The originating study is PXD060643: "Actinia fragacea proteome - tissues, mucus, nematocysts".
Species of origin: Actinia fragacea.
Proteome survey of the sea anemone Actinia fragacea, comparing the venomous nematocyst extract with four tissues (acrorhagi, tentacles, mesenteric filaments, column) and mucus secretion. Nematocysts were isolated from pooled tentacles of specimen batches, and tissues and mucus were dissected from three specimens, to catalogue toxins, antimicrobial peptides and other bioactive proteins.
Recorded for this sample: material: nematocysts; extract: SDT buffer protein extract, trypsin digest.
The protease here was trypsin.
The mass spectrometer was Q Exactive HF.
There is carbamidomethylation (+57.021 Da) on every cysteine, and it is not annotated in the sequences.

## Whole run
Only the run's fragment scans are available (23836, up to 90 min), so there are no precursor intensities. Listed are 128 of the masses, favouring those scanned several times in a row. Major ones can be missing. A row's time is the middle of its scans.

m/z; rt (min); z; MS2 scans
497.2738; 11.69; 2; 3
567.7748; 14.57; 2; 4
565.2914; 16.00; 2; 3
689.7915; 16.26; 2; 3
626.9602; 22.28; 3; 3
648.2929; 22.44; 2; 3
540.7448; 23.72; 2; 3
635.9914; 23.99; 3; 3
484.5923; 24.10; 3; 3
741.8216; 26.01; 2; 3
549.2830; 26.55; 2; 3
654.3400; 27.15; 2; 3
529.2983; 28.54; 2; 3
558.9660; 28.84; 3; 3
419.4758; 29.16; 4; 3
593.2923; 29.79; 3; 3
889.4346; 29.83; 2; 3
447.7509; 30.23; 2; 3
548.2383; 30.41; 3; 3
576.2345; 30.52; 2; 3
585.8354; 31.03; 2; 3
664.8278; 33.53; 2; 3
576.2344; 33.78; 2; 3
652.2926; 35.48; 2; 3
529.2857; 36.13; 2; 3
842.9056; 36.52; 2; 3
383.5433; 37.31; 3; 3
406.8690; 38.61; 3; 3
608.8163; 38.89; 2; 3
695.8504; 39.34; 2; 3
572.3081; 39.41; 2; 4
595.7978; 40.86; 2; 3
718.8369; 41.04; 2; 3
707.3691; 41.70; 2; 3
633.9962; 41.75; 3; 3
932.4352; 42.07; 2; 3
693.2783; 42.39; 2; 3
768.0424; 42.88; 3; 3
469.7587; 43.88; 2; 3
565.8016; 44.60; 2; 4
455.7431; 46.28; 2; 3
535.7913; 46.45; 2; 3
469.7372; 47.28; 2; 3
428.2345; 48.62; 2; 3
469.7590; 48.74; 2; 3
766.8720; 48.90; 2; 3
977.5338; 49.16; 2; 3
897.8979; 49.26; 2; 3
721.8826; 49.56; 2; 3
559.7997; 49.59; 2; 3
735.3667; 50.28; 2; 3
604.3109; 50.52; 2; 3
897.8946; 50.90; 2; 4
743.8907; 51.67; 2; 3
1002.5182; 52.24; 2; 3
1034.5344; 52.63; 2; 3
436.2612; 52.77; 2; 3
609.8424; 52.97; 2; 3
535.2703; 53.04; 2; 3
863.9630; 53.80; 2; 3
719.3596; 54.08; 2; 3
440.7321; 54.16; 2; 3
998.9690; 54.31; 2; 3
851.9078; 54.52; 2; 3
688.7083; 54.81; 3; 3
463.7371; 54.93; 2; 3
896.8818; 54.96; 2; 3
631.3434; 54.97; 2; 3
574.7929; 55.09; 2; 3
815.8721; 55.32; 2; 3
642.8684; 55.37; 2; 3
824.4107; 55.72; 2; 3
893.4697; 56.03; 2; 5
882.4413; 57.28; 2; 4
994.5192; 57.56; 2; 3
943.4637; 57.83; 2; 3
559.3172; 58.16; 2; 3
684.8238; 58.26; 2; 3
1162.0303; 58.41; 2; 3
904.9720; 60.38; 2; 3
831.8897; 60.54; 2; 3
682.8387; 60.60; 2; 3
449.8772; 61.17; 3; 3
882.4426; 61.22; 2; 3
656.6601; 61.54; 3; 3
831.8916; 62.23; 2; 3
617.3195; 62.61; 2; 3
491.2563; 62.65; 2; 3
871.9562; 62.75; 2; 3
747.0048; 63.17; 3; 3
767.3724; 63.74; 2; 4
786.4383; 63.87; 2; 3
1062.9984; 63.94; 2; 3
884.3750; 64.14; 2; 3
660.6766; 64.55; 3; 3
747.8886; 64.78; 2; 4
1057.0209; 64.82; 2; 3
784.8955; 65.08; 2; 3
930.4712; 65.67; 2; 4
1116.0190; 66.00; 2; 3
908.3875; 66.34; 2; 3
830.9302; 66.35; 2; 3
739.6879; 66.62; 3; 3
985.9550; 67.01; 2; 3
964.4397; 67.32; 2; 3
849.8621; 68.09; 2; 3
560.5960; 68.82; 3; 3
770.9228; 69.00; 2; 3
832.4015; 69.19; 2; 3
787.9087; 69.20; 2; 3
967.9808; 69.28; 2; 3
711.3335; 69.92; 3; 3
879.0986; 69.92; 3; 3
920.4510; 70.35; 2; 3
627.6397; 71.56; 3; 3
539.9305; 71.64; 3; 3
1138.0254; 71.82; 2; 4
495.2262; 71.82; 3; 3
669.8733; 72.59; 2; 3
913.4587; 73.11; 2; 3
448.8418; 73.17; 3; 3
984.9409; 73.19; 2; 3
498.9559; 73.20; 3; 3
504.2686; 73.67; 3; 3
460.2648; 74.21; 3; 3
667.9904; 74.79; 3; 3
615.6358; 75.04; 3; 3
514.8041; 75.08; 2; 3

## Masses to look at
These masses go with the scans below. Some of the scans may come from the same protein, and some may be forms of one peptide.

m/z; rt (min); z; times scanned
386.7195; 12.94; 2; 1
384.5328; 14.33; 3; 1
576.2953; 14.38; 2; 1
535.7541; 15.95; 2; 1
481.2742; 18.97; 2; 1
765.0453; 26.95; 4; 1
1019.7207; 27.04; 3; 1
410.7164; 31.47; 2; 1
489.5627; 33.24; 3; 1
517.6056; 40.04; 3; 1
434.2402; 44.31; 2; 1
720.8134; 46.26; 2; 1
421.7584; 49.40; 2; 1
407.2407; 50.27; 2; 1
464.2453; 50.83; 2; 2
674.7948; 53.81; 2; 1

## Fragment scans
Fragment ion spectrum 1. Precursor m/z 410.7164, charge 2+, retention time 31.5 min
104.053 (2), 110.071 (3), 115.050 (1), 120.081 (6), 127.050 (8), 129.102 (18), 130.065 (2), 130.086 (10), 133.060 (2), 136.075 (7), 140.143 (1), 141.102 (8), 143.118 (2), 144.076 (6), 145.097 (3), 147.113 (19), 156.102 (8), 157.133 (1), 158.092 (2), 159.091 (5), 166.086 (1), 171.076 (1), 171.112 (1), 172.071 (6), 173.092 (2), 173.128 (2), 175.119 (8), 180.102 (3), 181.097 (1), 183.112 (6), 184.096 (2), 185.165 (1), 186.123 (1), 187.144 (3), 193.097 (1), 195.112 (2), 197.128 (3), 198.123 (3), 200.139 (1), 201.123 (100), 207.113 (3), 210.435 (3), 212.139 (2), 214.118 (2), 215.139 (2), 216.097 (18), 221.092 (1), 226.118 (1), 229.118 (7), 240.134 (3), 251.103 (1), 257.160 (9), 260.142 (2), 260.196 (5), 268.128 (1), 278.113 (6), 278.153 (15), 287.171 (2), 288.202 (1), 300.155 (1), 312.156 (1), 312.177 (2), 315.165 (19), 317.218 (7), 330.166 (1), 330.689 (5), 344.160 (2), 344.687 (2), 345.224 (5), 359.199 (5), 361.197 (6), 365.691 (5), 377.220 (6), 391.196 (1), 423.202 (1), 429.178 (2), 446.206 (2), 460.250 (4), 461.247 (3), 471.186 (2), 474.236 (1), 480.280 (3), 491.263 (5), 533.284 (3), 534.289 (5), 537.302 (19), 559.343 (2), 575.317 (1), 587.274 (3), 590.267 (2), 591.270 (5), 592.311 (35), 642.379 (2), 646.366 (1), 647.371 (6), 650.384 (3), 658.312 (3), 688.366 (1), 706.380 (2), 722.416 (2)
Annotation:
| m/z | ion |
|---|---|
| 147.113 | y1 +K |
| 278.153 | y2 +M |
| 377.220 | y3 +V |
| 491.263 | y4 +N |
| 592.311 | y5 +T |
| 229.118 | b2 +DI |
| 330.166 | b3 +T |
| 129.102 | y1-H2O |
| 130.086 | y1-NH3 |
| 260.142 | y2-H2O |
| 474.236 | y4-NH3 |
| 688.366 | y6-NH3 |
| 344.687 | y6-NH3^2+ |
| 312.156 | b3-H2O |
| 201.123 | a2 |
| 315.165 | internal TNV |
| 446.206 | internal TNVM |
| 104.053 | immonium M |
Ranking: {"DITNVMK": 0.98}

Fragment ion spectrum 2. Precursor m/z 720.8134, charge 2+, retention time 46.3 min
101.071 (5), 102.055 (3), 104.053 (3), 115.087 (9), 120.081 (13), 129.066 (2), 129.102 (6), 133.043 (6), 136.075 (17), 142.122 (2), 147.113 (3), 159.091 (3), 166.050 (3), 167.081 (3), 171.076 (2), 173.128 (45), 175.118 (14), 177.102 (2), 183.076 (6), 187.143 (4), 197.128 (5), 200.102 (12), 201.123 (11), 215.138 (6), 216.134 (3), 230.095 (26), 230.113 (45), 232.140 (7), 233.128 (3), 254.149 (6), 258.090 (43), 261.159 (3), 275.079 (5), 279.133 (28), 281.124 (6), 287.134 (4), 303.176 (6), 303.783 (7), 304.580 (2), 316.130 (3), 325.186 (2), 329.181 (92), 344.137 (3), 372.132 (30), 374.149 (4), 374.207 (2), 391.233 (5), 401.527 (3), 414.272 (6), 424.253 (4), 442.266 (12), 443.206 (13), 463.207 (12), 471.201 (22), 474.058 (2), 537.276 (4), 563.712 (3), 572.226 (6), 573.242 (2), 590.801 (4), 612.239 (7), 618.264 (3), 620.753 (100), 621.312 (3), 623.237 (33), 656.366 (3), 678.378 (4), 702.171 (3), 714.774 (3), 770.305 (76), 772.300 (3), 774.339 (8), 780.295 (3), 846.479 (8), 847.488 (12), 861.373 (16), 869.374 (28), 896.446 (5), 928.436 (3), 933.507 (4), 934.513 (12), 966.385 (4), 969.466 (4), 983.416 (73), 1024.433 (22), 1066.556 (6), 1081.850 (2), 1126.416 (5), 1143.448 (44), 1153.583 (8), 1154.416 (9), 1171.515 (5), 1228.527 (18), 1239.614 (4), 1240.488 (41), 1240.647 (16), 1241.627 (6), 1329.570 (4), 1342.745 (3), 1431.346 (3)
Annotation:
| m/z | ion |
|---|---|
| 175.118 | y1 +R |
| 232.140 | y2 +G |
| 303.176 | y3 +A |
| 463.207 | y4 +C |
| 623.237 | y5 +C |
| 770.305 | y6 +F |
| 869.374 | y7 +V |
| 983.416 | y8 +N |
| 1143.448 | y9 +C |
| 572.226 | y9^2+ |
| 1240.488 | y10 +P |
| 620.753 | y10^2+ |
| 201.123 | b2 +SL |
| 966.385 | y8-NH3 |
| 1126.416 | y9-NH3 |
| 563.712 | y9-NH3^2+ |
| 612.239 | y10-NH3^2+ |
| 173.128 | a2 |
| 101.071 | internal AG-CO |
| 129.066 | internal AG |
| 230.095 | internal PC-CO |
| 258.090 | internal PC |
| 275.079 | internal CN |
| 372.132 | internal PCN |
| 374.149 | internal CNV |
| 471.201 | internal PCNV |
| 618.264 | internal PCNVF |
| 120.081 | immonium F |
| 133.043 | immonium C(cam) |
Ranking: {"SLPCNVFCCAGR": 0.99}

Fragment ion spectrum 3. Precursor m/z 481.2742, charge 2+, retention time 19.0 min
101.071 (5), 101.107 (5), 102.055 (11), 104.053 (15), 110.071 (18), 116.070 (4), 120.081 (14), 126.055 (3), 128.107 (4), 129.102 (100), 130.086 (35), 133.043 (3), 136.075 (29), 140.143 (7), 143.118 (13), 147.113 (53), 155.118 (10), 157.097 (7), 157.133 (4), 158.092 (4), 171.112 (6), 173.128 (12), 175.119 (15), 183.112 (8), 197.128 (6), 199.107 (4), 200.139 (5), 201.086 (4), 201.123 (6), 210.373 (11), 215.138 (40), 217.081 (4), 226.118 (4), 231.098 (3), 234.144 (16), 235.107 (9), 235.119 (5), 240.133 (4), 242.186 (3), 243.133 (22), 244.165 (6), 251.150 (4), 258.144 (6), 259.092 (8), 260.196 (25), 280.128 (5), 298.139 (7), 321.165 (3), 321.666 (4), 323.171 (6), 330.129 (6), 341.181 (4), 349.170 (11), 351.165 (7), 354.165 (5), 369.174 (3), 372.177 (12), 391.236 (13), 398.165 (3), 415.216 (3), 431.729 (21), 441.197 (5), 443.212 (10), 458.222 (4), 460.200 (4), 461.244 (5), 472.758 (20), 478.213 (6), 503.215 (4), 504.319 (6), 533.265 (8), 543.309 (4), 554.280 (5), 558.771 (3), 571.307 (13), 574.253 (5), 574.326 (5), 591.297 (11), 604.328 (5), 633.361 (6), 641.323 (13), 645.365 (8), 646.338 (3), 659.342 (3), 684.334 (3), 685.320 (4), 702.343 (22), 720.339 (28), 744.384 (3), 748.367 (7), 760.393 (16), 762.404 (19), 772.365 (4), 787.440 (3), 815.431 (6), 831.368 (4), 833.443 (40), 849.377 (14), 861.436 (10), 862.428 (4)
Annotation:
| m/z | ion |
|---|---|
| 147.113 | y1 +K |
| 260.196 | y2 +L |
| 391.236 | y3 +M |
| 504.319 | y4 +I |
| 633.361 | y5 +E |
| 762.404 | y6 +E |
| 833.443 | y7 +A |
| 200.139 | b2 +KA |
| 458.222 | b4 +EE |
| 571.307 | b5 +I |
| 702.343 | b6 +M |
| 815.431 | b7 +L |
| 129.102 | y1-H2O |
| 130.086 | y1-NH3 |
| 242.186 | y2-H2O |
| 183.112 | b2-NH3 |
| 441.197 | b4-NH3 |
| 554.280 | b5-NH3 |
| 684.334 | b6-H2O |
| 685.320 | b6-NH3 |
| 101.107 | a1 |
| 543.309 | a5 |
| 787.440 | a7 |
| 472.758 | precursor-NH3^2+ |
| 330.129 | internal AEE |
| 354.165 | internal EEI-H2O |
| 372.177 | internal EEI |
| 443.212 | internal AEEI |
| 503.215 | internal EEIM |
| 102.055 | immonium E |
| 104.053 | immonium M |
Ranking: {"KAEEIMLK": 0.99}
Likely co-fragmented peptide: VTDALNATR [z=2] - y1 175.119, b2 201.123, y4 461.244, y5 574.326, y6 645.365, y7 760.393, y8 861.436

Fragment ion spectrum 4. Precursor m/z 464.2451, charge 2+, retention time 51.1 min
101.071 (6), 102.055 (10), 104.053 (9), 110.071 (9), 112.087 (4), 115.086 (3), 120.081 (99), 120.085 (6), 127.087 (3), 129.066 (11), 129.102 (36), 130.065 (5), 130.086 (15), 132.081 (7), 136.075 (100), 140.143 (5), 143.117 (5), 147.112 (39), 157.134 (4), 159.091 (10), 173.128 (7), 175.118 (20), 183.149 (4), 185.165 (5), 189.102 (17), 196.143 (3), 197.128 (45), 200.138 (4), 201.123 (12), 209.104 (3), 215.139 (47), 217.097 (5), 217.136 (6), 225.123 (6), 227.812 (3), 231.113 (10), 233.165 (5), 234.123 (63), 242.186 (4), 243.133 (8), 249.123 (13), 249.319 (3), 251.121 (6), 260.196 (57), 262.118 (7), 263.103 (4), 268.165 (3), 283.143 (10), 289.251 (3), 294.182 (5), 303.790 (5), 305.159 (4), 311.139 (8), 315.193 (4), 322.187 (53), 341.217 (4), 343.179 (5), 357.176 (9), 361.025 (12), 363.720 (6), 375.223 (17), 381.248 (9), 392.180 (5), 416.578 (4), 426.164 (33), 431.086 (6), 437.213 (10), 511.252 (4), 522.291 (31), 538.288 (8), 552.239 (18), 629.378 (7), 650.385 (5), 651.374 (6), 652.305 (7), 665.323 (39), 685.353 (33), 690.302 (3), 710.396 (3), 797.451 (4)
Annotation:
| m/z | ion |
|---|---|
| 147.112 | y1 +K |
| 260.196 | y2 +I |
| 375.223 | y3 +D |
| 522.291 | y4 +F |
| 685.353 | y5 +Y |
| 343.179 | y5^2+ |
| 243.133 | b2 +EI |
| 129.102 | y1-H2O |
| 130.086 | y1-NH3 |
| 242.186 | y2-H2O |
| 225.123 | b2-H2O |
| 102.055 | a1 |
| 215.139 | a2 |
| 263.103 | internal FD |
| 283.143 | internal YF-CO |
| 311.139 | internal YF |
| 426.164 | internal YFD |
| 120.081 | immonium F |
| 136.075 | immonium Y |
Ranking: {"EIYFDIK": 0.95}

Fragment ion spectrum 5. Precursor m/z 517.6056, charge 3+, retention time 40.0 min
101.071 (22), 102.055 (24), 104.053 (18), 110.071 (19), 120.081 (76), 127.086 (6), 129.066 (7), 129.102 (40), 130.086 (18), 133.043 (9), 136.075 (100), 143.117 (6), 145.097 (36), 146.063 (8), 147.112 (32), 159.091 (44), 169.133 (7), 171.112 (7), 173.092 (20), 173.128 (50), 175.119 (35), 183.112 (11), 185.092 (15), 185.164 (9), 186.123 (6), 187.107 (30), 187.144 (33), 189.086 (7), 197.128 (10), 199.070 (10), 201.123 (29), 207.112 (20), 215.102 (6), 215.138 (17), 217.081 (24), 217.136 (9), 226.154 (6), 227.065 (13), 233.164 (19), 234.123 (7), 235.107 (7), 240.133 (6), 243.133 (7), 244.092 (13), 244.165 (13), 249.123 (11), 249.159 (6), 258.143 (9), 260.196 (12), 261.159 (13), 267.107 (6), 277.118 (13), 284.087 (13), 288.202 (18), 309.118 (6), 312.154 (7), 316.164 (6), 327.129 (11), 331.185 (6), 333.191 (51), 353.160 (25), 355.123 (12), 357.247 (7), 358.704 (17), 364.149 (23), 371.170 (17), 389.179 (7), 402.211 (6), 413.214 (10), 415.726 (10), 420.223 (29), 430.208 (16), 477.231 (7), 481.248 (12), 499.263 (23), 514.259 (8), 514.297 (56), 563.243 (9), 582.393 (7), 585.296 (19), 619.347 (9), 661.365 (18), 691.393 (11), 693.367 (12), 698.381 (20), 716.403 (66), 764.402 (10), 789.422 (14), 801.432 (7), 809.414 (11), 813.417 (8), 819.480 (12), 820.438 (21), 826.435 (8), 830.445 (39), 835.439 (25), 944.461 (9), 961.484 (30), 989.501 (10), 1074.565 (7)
Annotation:
| m/z | ion |
|---|---|
| 175.119 | y1 +R |
| 619.347 | y5 |
| 716.403 | y6 +P |
| 358.704 | y6^2+ |
| 830.445 | y7 +N |
| 415.726 | y7^2+ |
| 961.484 | y8 +M |
| 481.248 | y8^2+ |
| 1074.565 | y9 +L |
| 201.123 | b2 +LS |
| 477.231 | b4 +EF |
| 813.417 | y7-NH3 |
| 944.461 | y8-NH3 |
| 183.112 | b2-H2O |
| 312.154 | b3-H2O |
| 173.128 | a2 |
| 364.149 | internal SEF |
| 102.055 | immonium E |
| 104.053 | immonium M |
| 120.081 | immonium F |
Ranking: {"LSEFLMNPTTNKR": 0.99}
Likely co-fragmented peptide: TAENFYQLATHEK [z=3] - y1 147.112, b2 173.092, y3 413.214, y4 514.259, b5 563.243, y5 585.296, y6 698.381, y7 826.435, y8 989.501

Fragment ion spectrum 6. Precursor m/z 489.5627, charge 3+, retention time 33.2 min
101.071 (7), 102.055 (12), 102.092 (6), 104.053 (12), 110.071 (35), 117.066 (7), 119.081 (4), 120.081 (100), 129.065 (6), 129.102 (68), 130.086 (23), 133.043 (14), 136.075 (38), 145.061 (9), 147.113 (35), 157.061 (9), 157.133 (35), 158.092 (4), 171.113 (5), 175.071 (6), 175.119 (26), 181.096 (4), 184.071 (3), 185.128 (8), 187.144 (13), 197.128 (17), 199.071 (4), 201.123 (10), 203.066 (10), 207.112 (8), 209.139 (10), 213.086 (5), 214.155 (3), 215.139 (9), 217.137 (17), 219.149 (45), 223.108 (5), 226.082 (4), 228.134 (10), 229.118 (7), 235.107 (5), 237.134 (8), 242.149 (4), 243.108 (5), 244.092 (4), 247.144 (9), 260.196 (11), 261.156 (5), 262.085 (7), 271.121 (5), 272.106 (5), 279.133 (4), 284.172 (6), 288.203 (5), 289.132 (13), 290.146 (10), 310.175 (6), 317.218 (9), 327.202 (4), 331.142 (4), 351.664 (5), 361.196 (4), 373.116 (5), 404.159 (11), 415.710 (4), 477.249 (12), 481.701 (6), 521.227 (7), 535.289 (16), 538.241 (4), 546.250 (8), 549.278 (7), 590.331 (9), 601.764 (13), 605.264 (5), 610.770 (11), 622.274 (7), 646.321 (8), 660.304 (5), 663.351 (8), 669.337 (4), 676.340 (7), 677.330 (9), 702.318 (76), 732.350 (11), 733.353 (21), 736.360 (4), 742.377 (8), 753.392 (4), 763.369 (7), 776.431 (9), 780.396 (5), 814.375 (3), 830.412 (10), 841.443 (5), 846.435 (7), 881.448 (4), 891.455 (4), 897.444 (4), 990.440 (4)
Annotation:
| m/z | ion |
|---|---|
| 175.119 | y1 +R |
| 290.146 | y2 +D |
| 605.264 | y4 +WE |
| 702.318 | y5 +P |
| 351.664 | y5^2+ |
| 830.412 | y6 +K |
| 415.710 | y6^2+ |
| 990.440 | y7 +C |
| 546.250 | y8^2+ +T |
| 610.770 | y9^2+ +E |
| 660.304 | y10^2+ +V |
| 247.144 | b2 +FV |
| 158.092 | y1-NH3 |
| 601.764 | y9-H2O^2+ |
| 219.149 | a2 |
| 102.055 | immonium E |
| 120.081 | immonium F |
| 133.043 | immonium C(cam) |
Ranking: {"FVETCKPWEDR": 0.99}

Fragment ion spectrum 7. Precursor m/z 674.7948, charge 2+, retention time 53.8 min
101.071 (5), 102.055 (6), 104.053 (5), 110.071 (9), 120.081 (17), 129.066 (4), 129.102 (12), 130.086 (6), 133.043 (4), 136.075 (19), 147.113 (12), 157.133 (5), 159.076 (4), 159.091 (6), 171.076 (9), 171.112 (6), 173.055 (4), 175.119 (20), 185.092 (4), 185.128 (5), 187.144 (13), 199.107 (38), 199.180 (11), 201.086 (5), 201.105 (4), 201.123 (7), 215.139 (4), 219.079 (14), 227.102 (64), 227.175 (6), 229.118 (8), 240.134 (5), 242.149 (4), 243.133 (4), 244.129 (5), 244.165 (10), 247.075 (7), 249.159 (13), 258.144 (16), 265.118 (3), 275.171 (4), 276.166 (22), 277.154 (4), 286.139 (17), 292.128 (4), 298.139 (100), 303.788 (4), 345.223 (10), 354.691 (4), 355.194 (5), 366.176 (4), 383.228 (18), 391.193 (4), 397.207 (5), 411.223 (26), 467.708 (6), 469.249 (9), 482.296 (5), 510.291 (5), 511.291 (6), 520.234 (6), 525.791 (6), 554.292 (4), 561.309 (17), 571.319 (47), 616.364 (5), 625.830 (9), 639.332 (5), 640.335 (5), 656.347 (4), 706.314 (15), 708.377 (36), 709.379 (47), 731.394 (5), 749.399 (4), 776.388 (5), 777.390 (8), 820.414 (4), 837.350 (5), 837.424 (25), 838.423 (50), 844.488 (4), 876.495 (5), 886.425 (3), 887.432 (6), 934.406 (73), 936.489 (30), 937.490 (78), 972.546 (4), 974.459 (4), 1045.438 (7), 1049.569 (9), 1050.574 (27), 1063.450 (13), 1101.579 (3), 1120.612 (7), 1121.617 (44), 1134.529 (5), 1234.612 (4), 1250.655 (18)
Annotation:
| m/z | ion |
|---|---|
| 175.119 | y1 +R |
| 276.166 | y2 +T |
| 391.193 | y3 +D |
| 520.234 | y4 +E |
| 706.314 | y5 +W |
| 837.350 | y6 +M |
| 934.406 | y7 +P |
| 467.708 | y7^2+ |
| 1063.450 | y8 +E |
| 173.055 | b2 +DG |
| 286.139 | b3 +I |
| 1045.438 | y8-H2O |
| 258.144 | a3 |
| 102.055 | immonium E |
| 104.053 | immonium M |
| 159.091 | immonium W |
Ranking: {"DGIEPMWEDTR": 0.99}

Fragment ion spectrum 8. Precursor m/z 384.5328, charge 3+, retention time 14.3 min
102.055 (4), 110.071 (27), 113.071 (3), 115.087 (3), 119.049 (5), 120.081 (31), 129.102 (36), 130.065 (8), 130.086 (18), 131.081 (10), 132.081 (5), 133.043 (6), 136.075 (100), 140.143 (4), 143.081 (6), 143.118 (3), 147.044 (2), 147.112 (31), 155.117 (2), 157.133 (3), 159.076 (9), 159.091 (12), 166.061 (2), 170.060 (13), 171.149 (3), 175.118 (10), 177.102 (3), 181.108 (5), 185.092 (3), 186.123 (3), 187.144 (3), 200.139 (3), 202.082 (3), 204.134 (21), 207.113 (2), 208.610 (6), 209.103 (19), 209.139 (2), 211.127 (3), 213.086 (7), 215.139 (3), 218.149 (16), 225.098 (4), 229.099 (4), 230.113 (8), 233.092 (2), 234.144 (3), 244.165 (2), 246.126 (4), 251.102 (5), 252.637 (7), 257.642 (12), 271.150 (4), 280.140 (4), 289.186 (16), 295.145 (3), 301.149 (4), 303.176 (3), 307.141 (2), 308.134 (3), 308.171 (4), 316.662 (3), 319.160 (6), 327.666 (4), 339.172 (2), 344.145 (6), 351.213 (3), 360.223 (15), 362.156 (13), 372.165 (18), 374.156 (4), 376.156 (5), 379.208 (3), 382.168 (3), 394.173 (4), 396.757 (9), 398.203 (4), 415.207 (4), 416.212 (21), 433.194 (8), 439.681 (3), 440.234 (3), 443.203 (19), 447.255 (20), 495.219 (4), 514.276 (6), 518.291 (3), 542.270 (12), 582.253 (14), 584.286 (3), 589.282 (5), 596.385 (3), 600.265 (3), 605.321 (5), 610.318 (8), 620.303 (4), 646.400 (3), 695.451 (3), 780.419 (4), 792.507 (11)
Annotation:
| m/z | ion |
|---|---|
| 147.112 | y1 +K |
| 218.149 | y2 +A |
| 289.186 | y3 +A |
| 360.223 | y4 +A |
| 447.255 | y5 +S |
| 610.318 | y6 +Y |
| 780.419 | y8 +AV |
| 372.165 | b3 +YAH |
| 443.203 | b4 +A |
| 542.270 | b5 +V |
| 129.102 | y1-H2O |
| 130.086 | y1-NH3 |
| 200.139 | y2-H2O |
| 207.113 | a2 |
| 415.207 | a4 |
| 514.276 | a5 |
| 230.113 | internal SAA |
| 280.140 | internal AHA |
| 301.149 | internal SAAA |
| 308.171 | internal HAV |
| 379.208 | internal AHAV |
| 110.071 | immonium H |
| 136.075 | immonium Y |
Ranking: {"YAHAVYSAAAK": 0.99}

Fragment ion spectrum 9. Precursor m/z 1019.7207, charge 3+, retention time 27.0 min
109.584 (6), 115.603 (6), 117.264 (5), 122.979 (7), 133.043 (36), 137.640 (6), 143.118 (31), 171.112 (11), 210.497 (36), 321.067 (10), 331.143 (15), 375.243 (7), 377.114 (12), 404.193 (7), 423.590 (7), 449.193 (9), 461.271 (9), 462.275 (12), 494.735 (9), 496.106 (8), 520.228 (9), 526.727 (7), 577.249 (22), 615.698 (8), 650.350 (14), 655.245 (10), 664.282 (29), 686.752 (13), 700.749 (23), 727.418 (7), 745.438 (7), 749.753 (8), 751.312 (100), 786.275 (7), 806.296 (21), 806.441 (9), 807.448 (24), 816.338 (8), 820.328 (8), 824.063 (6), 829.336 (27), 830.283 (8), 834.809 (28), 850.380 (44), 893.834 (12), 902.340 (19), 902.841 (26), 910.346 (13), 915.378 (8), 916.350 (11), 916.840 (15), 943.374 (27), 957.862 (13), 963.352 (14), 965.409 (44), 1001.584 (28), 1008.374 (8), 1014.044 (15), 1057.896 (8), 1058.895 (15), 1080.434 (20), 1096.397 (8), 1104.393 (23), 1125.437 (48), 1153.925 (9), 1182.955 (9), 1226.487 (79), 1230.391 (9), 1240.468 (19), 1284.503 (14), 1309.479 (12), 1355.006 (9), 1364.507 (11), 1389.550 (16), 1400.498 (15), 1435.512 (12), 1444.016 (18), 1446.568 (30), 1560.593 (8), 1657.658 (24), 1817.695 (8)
Annotation:
| m/z | ion |
|---|---|
| 449.193 | y3 +CNR |
| 520.228 | y4 +A |
| 577.249 | y5 +G |
| 664.282 | y6 +S |
| 751.312 | y7 +S |
| 850.380 | y8 +V |
| 965.409 | y9 +D |
| 1125.437 | y10 +C |
| 1226.487 | y11 +T |
| 1389.550 | y12 +Y |
| 1446.568 | y13 +G |
| 1657.658 | y15 +PN |
| 829.336 | y15^2+ |
| 1817.695 | y16 +C |
| 1057.896 | y18^2+ +HC |
| 1444.016 | y24^2+ |
| 171.112 | b2 +AV |
| 331.143 | b3 +C |
| 830.283 | b7 |
| 943.374 | b8 +I |
| 1080.434 | b9 +H |
| 1240.468 | b10 +C |
| 1400.498 | b11 +C |
| 700.749 | b11^2+ |
| 806.296 | b13^2+ +PN |
| 834.809 | b14^2+ +G |
| 1104.393 | b18^2+ |
| 1153.925 | b19^2+ +V |
| 820.328 | y15-H2O^2+ |
| 1355.006 | y23-H2O^2+ |
| 1435.512 | y24-NH3^2+ |
| 957.862 | b16-H2O^2+ |
| 143.118 | a2 |
| 915.378 | a8 |
| 1014.044 | precursor-NH3^3+ |
| 321.067 | internal CC |
| 377.114 | internal TCD |
| 133.043 | immonium C(cam) |
Ranking: {"AVCCSDHIHCCPNGYTCDVSSGACNR": 0.99}

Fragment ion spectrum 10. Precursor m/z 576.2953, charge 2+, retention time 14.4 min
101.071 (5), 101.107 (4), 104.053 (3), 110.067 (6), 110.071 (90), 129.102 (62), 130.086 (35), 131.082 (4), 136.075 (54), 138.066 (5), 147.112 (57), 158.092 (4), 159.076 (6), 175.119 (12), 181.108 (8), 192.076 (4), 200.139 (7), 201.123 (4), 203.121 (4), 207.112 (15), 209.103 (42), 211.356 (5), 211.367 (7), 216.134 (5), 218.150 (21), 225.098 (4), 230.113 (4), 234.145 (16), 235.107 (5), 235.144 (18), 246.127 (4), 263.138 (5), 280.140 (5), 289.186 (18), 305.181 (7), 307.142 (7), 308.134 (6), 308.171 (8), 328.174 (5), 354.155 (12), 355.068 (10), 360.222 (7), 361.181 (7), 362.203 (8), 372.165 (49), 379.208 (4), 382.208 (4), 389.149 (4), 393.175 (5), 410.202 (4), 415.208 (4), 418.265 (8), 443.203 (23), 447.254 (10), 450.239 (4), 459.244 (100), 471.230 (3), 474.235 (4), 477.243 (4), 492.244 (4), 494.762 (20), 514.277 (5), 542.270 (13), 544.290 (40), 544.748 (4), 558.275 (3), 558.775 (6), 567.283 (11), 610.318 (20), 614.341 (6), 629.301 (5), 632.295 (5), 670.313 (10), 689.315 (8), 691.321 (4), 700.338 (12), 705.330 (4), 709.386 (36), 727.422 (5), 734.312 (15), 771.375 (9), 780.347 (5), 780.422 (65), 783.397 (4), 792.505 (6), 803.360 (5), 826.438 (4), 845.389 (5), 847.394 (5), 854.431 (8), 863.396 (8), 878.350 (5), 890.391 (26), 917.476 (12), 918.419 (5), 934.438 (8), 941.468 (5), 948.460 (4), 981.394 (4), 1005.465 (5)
The same neutral mass as scan 8, at another charge and at about the same time. Recurring here: that scan's b5, y1, y2, y3, y4, y5, y6 and y8.
Annotation:
| m/z | ion |
|---|---|
| 147.112 | y1 +K |
| 218.150 | y2 +A |
| 289.186 | y3 +A |
| 360.222 | y4 +A |
| 447.254 | y5 +S |
| 610.318 | y6 +Y |
| 709.386 | y7 +V |
| 780.422 | y8 +A |
| 917.476 | y9 +H |
| 459.244 | y9^2+ |
| 494.762 | y10^2+ +A |
| 235.107 | b2 +YA |
| 372.165 | b3 +H |
| 443.203 | b4 +A |
| 542.270 | b5 +V |
| 705.330 | b6 +Y |
| 863.396 | b8 +SA |
| 934.438 | b9 +A |
| 129.102 | y1-H2O |
| 130.086 | y1-NH3 |
| 200.139 | y2-H2O |
| 201.123 | y2-NH3 |
| 450.239 | y9-H2O^2+ |
| 354.155 | b3-H2O |
| 845.389 | b8-H2O |
| 207.112 | a2 |
| 415.208 | a4 |
| 514.277 | a5 |
| 567.283 | precursor-H2O^2+ |
| 131.082 | internal SA-CO |
| 159.076 | internal SA |
| 181.108 | internal AH-CO |
| 209.103 | internal AH |
| 230.113 | internal SAA |
| 235.144 | internal VY-CO |
| 263.138 | internal VY |
| 280.140 | internal AHA |
| 308.171 | internal HAV |
| 379.208 | internal AHAV |
| 393.175 | internal YSAA |
| 471.230 | internal HAVY |
| 101.107 | immonium K |
| 110.071 | immonium H |
| 136.075 | immonium Y |
Ranking: {"YAHAVYSAAAK": 0.99}

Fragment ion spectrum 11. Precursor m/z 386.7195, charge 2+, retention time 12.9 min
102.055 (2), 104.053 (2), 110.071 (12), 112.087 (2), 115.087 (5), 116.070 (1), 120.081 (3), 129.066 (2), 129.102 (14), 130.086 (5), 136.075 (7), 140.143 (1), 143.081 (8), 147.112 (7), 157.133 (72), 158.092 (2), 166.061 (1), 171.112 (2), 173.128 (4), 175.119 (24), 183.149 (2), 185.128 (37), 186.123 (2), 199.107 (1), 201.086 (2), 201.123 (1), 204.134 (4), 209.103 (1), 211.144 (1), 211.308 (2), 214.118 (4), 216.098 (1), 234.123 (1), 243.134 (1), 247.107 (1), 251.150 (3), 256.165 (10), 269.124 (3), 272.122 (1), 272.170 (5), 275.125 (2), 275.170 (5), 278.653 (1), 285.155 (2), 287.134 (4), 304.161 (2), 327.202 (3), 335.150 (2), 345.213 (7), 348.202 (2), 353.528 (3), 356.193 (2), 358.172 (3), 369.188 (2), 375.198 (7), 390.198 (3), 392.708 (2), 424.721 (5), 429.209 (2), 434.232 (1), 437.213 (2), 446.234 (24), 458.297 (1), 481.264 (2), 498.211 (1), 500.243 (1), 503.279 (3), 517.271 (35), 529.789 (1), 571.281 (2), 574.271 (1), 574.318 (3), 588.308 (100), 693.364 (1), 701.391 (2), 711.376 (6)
Annotation:
| m/z | ion |
|---|---|
| 175.119 | y1 +R |
| 304.161 | y2 +E |
| 375.198 | y3 +A |
| 446.234 | y4 +A |
| 517.271 | y5 +A |
| 588.308 | y6 +A |
| 701.391 | y7 +L |
| 185.128 | b2 +AL |
| 256.165 | b3 +A |
| 327.202 | b4 +A |
| 158.092 | y1-NH3 |
| 287.134 | y2-NH3 |
| 358.172 | y3-NH3 |
| 429.209 | y4-NH3 |
| 500.243 | y5-NH3 |
| 571.281 | y6-NH3 |
| 157.133 | a2 |
| 115.087 | internal AA-CO |
| 143.081 | internal AA |
| 201.086 | internal AE |
| 214.118 | internal AAA |
| 272.122 | internal AAE |
| 285.155 | internal AAAA |
| 102.055 | immonium E |
| 112.087 | immonium R-NH3 |
Ranking: {"ALAAAAER": 0.99}

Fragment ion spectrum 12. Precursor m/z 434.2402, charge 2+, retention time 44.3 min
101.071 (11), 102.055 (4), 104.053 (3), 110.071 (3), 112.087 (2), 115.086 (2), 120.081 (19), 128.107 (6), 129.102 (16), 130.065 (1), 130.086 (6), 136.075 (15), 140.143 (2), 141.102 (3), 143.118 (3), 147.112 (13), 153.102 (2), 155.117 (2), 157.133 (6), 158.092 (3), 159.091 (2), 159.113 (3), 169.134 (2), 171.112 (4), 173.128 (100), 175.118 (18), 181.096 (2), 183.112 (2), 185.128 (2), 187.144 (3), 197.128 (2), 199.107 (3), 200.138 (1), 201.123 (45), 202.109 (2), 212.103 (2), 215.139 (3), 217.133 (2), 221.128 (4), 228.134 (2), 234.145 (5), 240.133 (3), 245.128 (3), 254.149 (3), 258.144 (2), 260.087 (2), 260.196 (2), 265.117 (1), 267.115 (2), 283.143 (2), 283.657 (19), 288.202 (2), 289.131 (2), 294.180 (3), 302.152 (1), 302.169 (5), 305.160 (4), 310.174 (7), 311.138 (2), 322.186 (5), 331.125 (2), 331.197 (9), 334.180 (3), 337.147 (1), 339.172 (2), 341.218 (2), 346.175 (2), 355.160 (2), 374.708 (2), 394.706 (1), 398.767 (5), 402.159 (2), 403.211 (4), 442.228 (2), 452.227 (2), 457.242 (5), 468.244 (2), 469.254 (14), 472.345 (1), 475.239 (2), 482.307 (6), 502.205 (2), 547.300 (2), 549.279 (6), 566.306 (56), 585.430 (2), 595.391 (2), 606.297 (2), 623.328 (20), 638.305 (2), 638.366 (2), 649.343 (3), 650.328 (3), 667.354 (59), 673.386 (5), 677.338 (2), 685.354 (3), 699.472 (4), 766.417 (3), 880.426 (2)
Annotation:
| m/z | ion |
|---|---|
| 175.118 | y1 +R |
| 322.186 | y2 +F |
| 469.254 | y3 +F |
| 566.306 | y4 +P |
| 283.657 | y4^2+ |
| 667.354 | y5 +T |
| 334.180 | y5^2+ |
| 766.417 | y6 +V |
| 201.123 | b2 +TV |
| 302.169 | b3 +T |
| 158.092 | y1-NH3 |
| 305.160 | y2-NH3 |
| 452.227 | y3-NH3 |
| 549.279 | y4-NH3 |
| 649.343 | y5-H2O |
| 650.328 | y5-NH3 |
| 374.708 | y6-H2O^2+ |
| 183.112 | b2-H2O |
| 173.128 | a2 |
| 171.112 | internal TP-CO |
| 181.096 | internal TP-H2O |
| 199.107 | internal TP |
| 217.133 | internal PF-CO |
| 245.128 | internal PF |
| 346.175 | internal TPF |
| 112.087 | immonium R-NH3 |
| 120.081 | immonium F |
Ranking: {"TVTPFFR": 0.99}

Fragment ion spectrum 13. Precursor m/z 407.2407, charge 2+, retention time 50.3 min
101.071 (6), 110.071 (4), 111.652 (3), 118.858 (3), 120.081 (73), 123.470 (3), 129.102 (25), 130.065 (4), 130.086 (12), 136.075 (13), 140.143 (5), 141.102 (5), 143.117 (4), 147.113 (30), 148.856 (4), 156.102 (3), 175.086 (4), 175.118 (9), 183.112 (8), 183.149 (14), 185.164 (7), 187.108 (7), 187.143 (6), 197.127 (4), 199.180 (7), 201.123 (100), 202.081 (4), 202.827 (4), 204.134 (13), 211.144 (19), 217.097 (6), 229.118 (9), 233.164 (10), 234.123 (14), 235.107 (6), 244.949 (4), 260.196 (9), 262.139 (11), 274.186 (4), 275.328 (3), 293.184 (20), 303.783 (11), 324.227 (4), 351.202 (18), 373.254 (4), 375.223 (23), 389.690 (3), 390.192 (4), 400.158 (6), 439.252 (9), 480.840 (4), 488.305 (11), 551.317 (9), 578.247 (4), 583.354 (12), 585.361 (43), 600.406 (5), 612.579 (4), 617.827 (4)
Annotation: no ion series assigned
Ranking: unassigned

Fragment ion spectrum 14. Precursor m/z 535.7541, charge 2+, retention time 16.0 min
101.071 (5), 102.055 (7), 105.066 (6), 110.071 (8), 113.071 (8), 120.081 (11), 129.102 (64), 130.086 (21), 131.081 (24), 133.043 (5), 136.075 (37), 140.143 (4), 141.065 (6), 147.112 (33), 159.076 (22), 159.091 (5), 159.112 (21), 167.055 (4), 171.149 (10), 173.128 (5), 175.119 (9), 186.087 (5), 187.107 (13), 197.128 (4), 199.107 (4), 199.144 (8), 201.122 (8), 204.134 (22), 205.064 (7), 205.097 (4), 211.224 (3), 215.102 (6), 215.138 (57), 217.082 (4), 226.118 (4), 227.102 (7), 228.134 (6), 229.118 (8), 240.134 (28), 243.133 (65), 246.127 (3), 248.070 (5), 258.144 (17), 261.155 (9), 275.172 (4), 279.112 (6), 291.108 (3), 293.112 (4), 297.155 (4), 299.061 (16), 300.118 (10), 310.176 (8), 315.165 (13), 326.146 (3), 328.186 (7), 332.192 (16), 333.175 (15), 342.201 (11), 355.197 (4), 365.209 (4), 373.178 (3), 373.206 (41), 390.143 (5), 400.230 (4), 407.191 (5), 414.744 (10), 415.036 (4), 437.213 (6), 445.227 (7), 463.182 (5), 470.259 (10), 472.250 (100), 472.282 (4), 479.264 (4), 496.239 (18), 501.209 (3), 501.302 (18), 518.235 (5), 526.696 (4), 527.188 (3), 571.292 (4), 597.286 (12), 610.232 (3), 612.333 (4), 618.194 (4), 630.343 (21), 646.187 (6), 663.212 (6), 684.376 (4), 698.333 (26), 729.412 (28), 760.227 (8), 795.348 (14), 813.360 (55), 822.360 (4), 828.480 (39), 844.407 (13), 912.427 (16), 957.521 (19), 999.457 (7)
Annotation:
| m/z | ion |
|---|---|
| 147.112 | y1 +K |
| 204.134 | y2 +G |
| 333.175 | y3 +E |
| 496.239 | y4 +Y |
| 597.286 | y5 +T |
| 698.333 | y6 +T |
| 813.360 | y7 +D |
| 912.427 | y8 +V |
| 999.457 | y9 +S |
| 159.076 | b2 +AS |
| 258.144 | b3 +V |
| 129.102 | y1-H2O |
| 130.086 | y1-NH3 |
| 187.107 | y2-NH3 |
| 315.165 | y3-H2O |
| 795.348 | y7-H2O |
| 141.065 | b2-H2O |
| 240.134 | b3-H2O |
| 131.081 | a2 |
| 102.055 | immonium E |
| 136.075 | immonium Y |
Ranking: {"ASVDTTYEGK": 0.99}
Likely co-fragmented peptide: IEVVEKPEK [z=2] - b2 243.133, b3 342.201, y3 373.206, y4 501.302, y5 630.343, y6 729.412, y7 828.480, y8 957.521

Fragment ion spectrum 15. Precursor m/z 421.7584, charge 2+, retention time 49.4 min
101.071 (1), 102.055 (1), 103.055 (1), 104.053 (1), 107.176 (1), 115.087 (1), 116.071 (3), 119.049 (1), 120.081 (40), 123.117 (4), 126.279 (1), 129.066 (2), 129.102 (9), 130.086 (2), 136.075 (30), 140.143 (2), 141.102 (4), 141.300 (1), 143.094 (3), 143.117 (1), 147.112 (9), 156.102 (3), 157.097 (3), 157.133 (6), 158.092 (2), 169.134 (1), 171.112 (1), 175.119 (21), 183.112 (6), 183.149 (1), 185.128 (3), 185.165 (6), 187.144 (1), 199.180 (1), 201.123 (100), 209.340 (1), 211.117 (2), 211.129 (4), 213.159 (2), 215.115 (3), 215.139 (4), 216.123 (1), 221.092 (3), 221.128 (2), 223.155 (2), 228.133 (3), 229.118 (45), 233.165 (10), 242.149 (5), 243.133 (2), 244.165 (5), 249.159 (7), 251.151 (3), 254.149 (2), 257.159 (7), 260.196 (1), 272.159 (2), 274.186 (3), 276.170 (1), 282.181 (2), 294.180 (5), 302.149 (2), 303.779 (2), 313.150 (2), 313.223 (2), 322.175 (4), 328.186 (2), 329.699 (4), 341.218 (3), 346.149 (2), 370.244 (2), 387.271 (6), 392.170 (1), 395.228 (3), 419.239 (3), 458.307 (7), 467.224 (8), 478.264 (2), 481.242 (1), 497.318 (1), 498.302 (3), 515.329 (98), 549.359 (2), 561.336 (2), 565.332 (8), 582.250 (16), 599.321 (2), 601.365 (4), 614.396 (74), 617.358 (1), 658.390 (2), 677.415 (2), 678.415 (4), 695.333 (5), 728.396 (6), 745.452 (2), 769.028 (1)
Annotation:
| m/z | ion |
|---|---|
| 175.119 | y1 +R |
| 274.186 | y2 +V |
| 387.271 | y3 +I |
| 458.307 | y4 +A |
| 515.329 | y5 +G |
| 614.396 | y6 +V |
| 229.118 | b2 +DL |
| 328.186 | b3 +V |
| 158.092 | y1-NH3 |
| 257.159 | y2-NH3 |
| 370.244 | y3-NH3 |
| 498.302 | y5-NH3 |
| 201.123 | a2 |
| 101.071 | internal GA-CO |
| 129.066 | internal GA |
| 129.102 | internal VG-CO |
| 157.097 | internal VG |
| 157.133 | internal AI-CO |
| 185.128 | internal AI |
| 185.165 | internal LV-CO |
| 213.159 | internal LV |
| 228.133 | internal VGA |
| 242.149 | internal GAI |
| 341.218 | internal LVGA |
Ranking: {"DLVGAIVR": 0.99}

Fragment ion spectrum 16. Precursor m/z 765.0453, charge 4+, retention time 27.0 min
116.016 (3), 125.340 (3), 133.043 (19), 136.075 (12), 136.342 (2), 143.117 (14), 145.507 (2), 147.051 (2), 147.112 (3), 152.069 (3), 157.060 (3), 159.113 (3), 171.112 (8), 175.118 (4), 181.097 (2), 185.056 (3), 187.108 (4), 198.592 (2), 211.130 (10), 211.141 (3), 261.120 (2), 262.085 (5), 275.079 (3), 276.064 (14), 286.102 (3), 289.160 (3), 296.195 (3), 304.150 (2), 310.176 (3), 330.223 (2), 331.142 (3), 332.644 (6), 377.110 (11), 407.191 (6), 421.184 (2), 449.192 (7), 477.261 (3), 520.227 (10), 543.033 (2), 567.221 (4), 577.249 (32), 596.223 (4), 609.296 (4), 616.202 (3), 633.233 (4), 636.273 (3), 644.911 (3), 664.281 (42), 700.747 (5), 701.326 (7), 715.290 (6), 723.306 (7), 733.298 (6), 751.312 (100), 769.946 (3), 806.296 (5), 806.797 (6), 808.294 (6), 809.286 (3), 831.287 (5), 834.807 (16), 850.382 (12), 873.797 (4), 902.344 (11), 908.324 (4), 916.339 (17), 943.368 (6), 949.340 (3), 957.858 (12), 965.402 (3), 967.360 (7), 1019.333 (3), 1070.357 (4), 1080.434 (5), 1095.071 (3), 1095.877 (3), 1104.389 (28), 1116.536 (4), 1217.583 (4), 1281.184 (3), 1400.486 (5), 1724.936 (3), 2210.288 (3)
The same neutral mass as scan 9, at another charge and at about the same time. Shared peaks include that scan's b18^2+, y3, y4, y5, y6, y7, y8 and y9.
Annotation:
| m/z | ion |
|---|---|
| 175.118 | y1 +R |
| 289.160 | y2 +N |
| 449.192 | y3 +C |
| 520.227 | y4 +A |
| 577.249 | y5 +G |
| 664.281 | y6 +S |
| 332.644 | y6^2+ |
| 751.312 | y7 +S |
| 850.382 | y8 +V |
| 965.402 | y9 +D |
| 171.112 | b2 +AV |
| 331.142 | b3 +C |
| 943.368 | b8 |
| 1080.434 | b9 +H |
| 1400.486 | b11 +CC |
| 700.747 | b11^2+ |
| 806.296 | b13^2+ +PN |
| 834.807 | b14^2+ +G |
| 916.339 | b15^2+ +Y |
| 644.911 | b16^3+ +T |
| 1104.389 | b18^2+ +CD |
| 733.298 | y7-H2O |
| 957.858 | b16-H2O^2+ |
| 1095.877 | b18-NH3^2+ |
| 143.117 | a2 |
| 159.113 | internal VS-CO |
| 187.108 | internal VS |
| 262.085 | internal TC |
| 275.079 | internal CN |
| 276.064 | internal CD |
| 377.110 | internal TCD |
| 133.043 | immonium C(cam) |
| 136.075 | immonium Y |
| 806.797 | b13^2+ iso1 |
Ranking: {"AVCCSDHIHCCPNGYTCDVSSGACNR": 0.99}

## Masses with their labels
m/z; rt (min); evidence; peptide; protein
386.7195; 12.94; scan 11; ALAAAAER; 2,3-bisphosphoglycerate-independent phosphoglycerate mutase (A0A6P8IKM3)
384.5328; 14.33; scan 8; YAHAVYSAAAK; Oligomycin sensitivity conferral protein (A0A6P8IVB4)
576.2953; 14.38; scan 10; YAHAVYSAAAK; Oligomycin sensitivity conferral protein (A0A6P8IVB4)
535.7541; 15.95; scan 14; ASVDTTYEGK; Uncharacterized protein LOC116293448 isoform X1 (A0A6P8HLX4)
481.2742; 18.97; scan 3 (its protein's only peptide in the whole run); KAEEIMLK; Anoctamin (A0A6P8IJN5) (rests on one peptide)
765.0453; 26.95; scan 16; AVCCSDHIHCCPNGYTCDVSSGACNR; Progranulin-like (A0A6P8IC93)
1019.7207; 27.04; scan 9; AVCCSDHIHCCPNGYTCDVSSGACNR; Progranulin-like (A0A6P8IC93)
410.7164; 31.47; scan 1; DITNVMK; Oligomycin sensitivity conferral protein (A0A6P8IVB4)
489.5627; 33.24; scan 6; FVETCKPWEDR; Uncharacterized protein LOC116293448 isoform X1 (A0A6P8HLX4)
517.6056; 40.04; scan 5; LSEFLMNPTTNKR; Oligomycin sensitivity conferral protein (A0A6P8IVB4)
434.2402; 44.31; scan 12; TVTPFFR; Glutaminyl-peptide cyclotransferase (A0A6P8I0R3)
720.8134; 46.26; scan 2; SLPCNVFCCAGR; Uncharacterized protein LOC116293448 isoform X1 (A0A6P8HLX4)
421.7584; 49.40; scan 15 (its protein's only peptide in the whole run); DLVGAIVR; Protein mab-21-like 2 (A0A6P8GYP4) (rests on one peptide)
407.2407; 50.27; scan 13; unknown; -
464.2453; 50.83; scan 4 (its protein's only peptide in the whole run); EIYFDIK; Prostaglandin E synthase 3-like (A0A6P8IA38) (rests on one peptide)
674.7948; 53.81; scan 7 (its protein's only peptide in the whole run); DGIEPMWEDTR; Eukaryotic translation initiation factor 4E-1A-like (A0A6P8HZ20) (rests on one peptide)

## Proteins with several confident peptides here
- Scans 1, 5, 8 and 10: 3 peptides of Oligomycin sensitivity conferral protein (LOC116305289, A0A6P8IVB4, Actinia tenebrosa). These scans cover residues 47-57, 81-93 and 211-217 of its 220 residues.
- Scans 2, 6 and 14: 3 peptides of Uncharacterized protein LOC116293448 isoform X1 (LOC116293448, A0A6P8HLX4, Actinia tenebrosa). These scans cover residues 40-50, 54-63 and 95-106 of its 132 residues.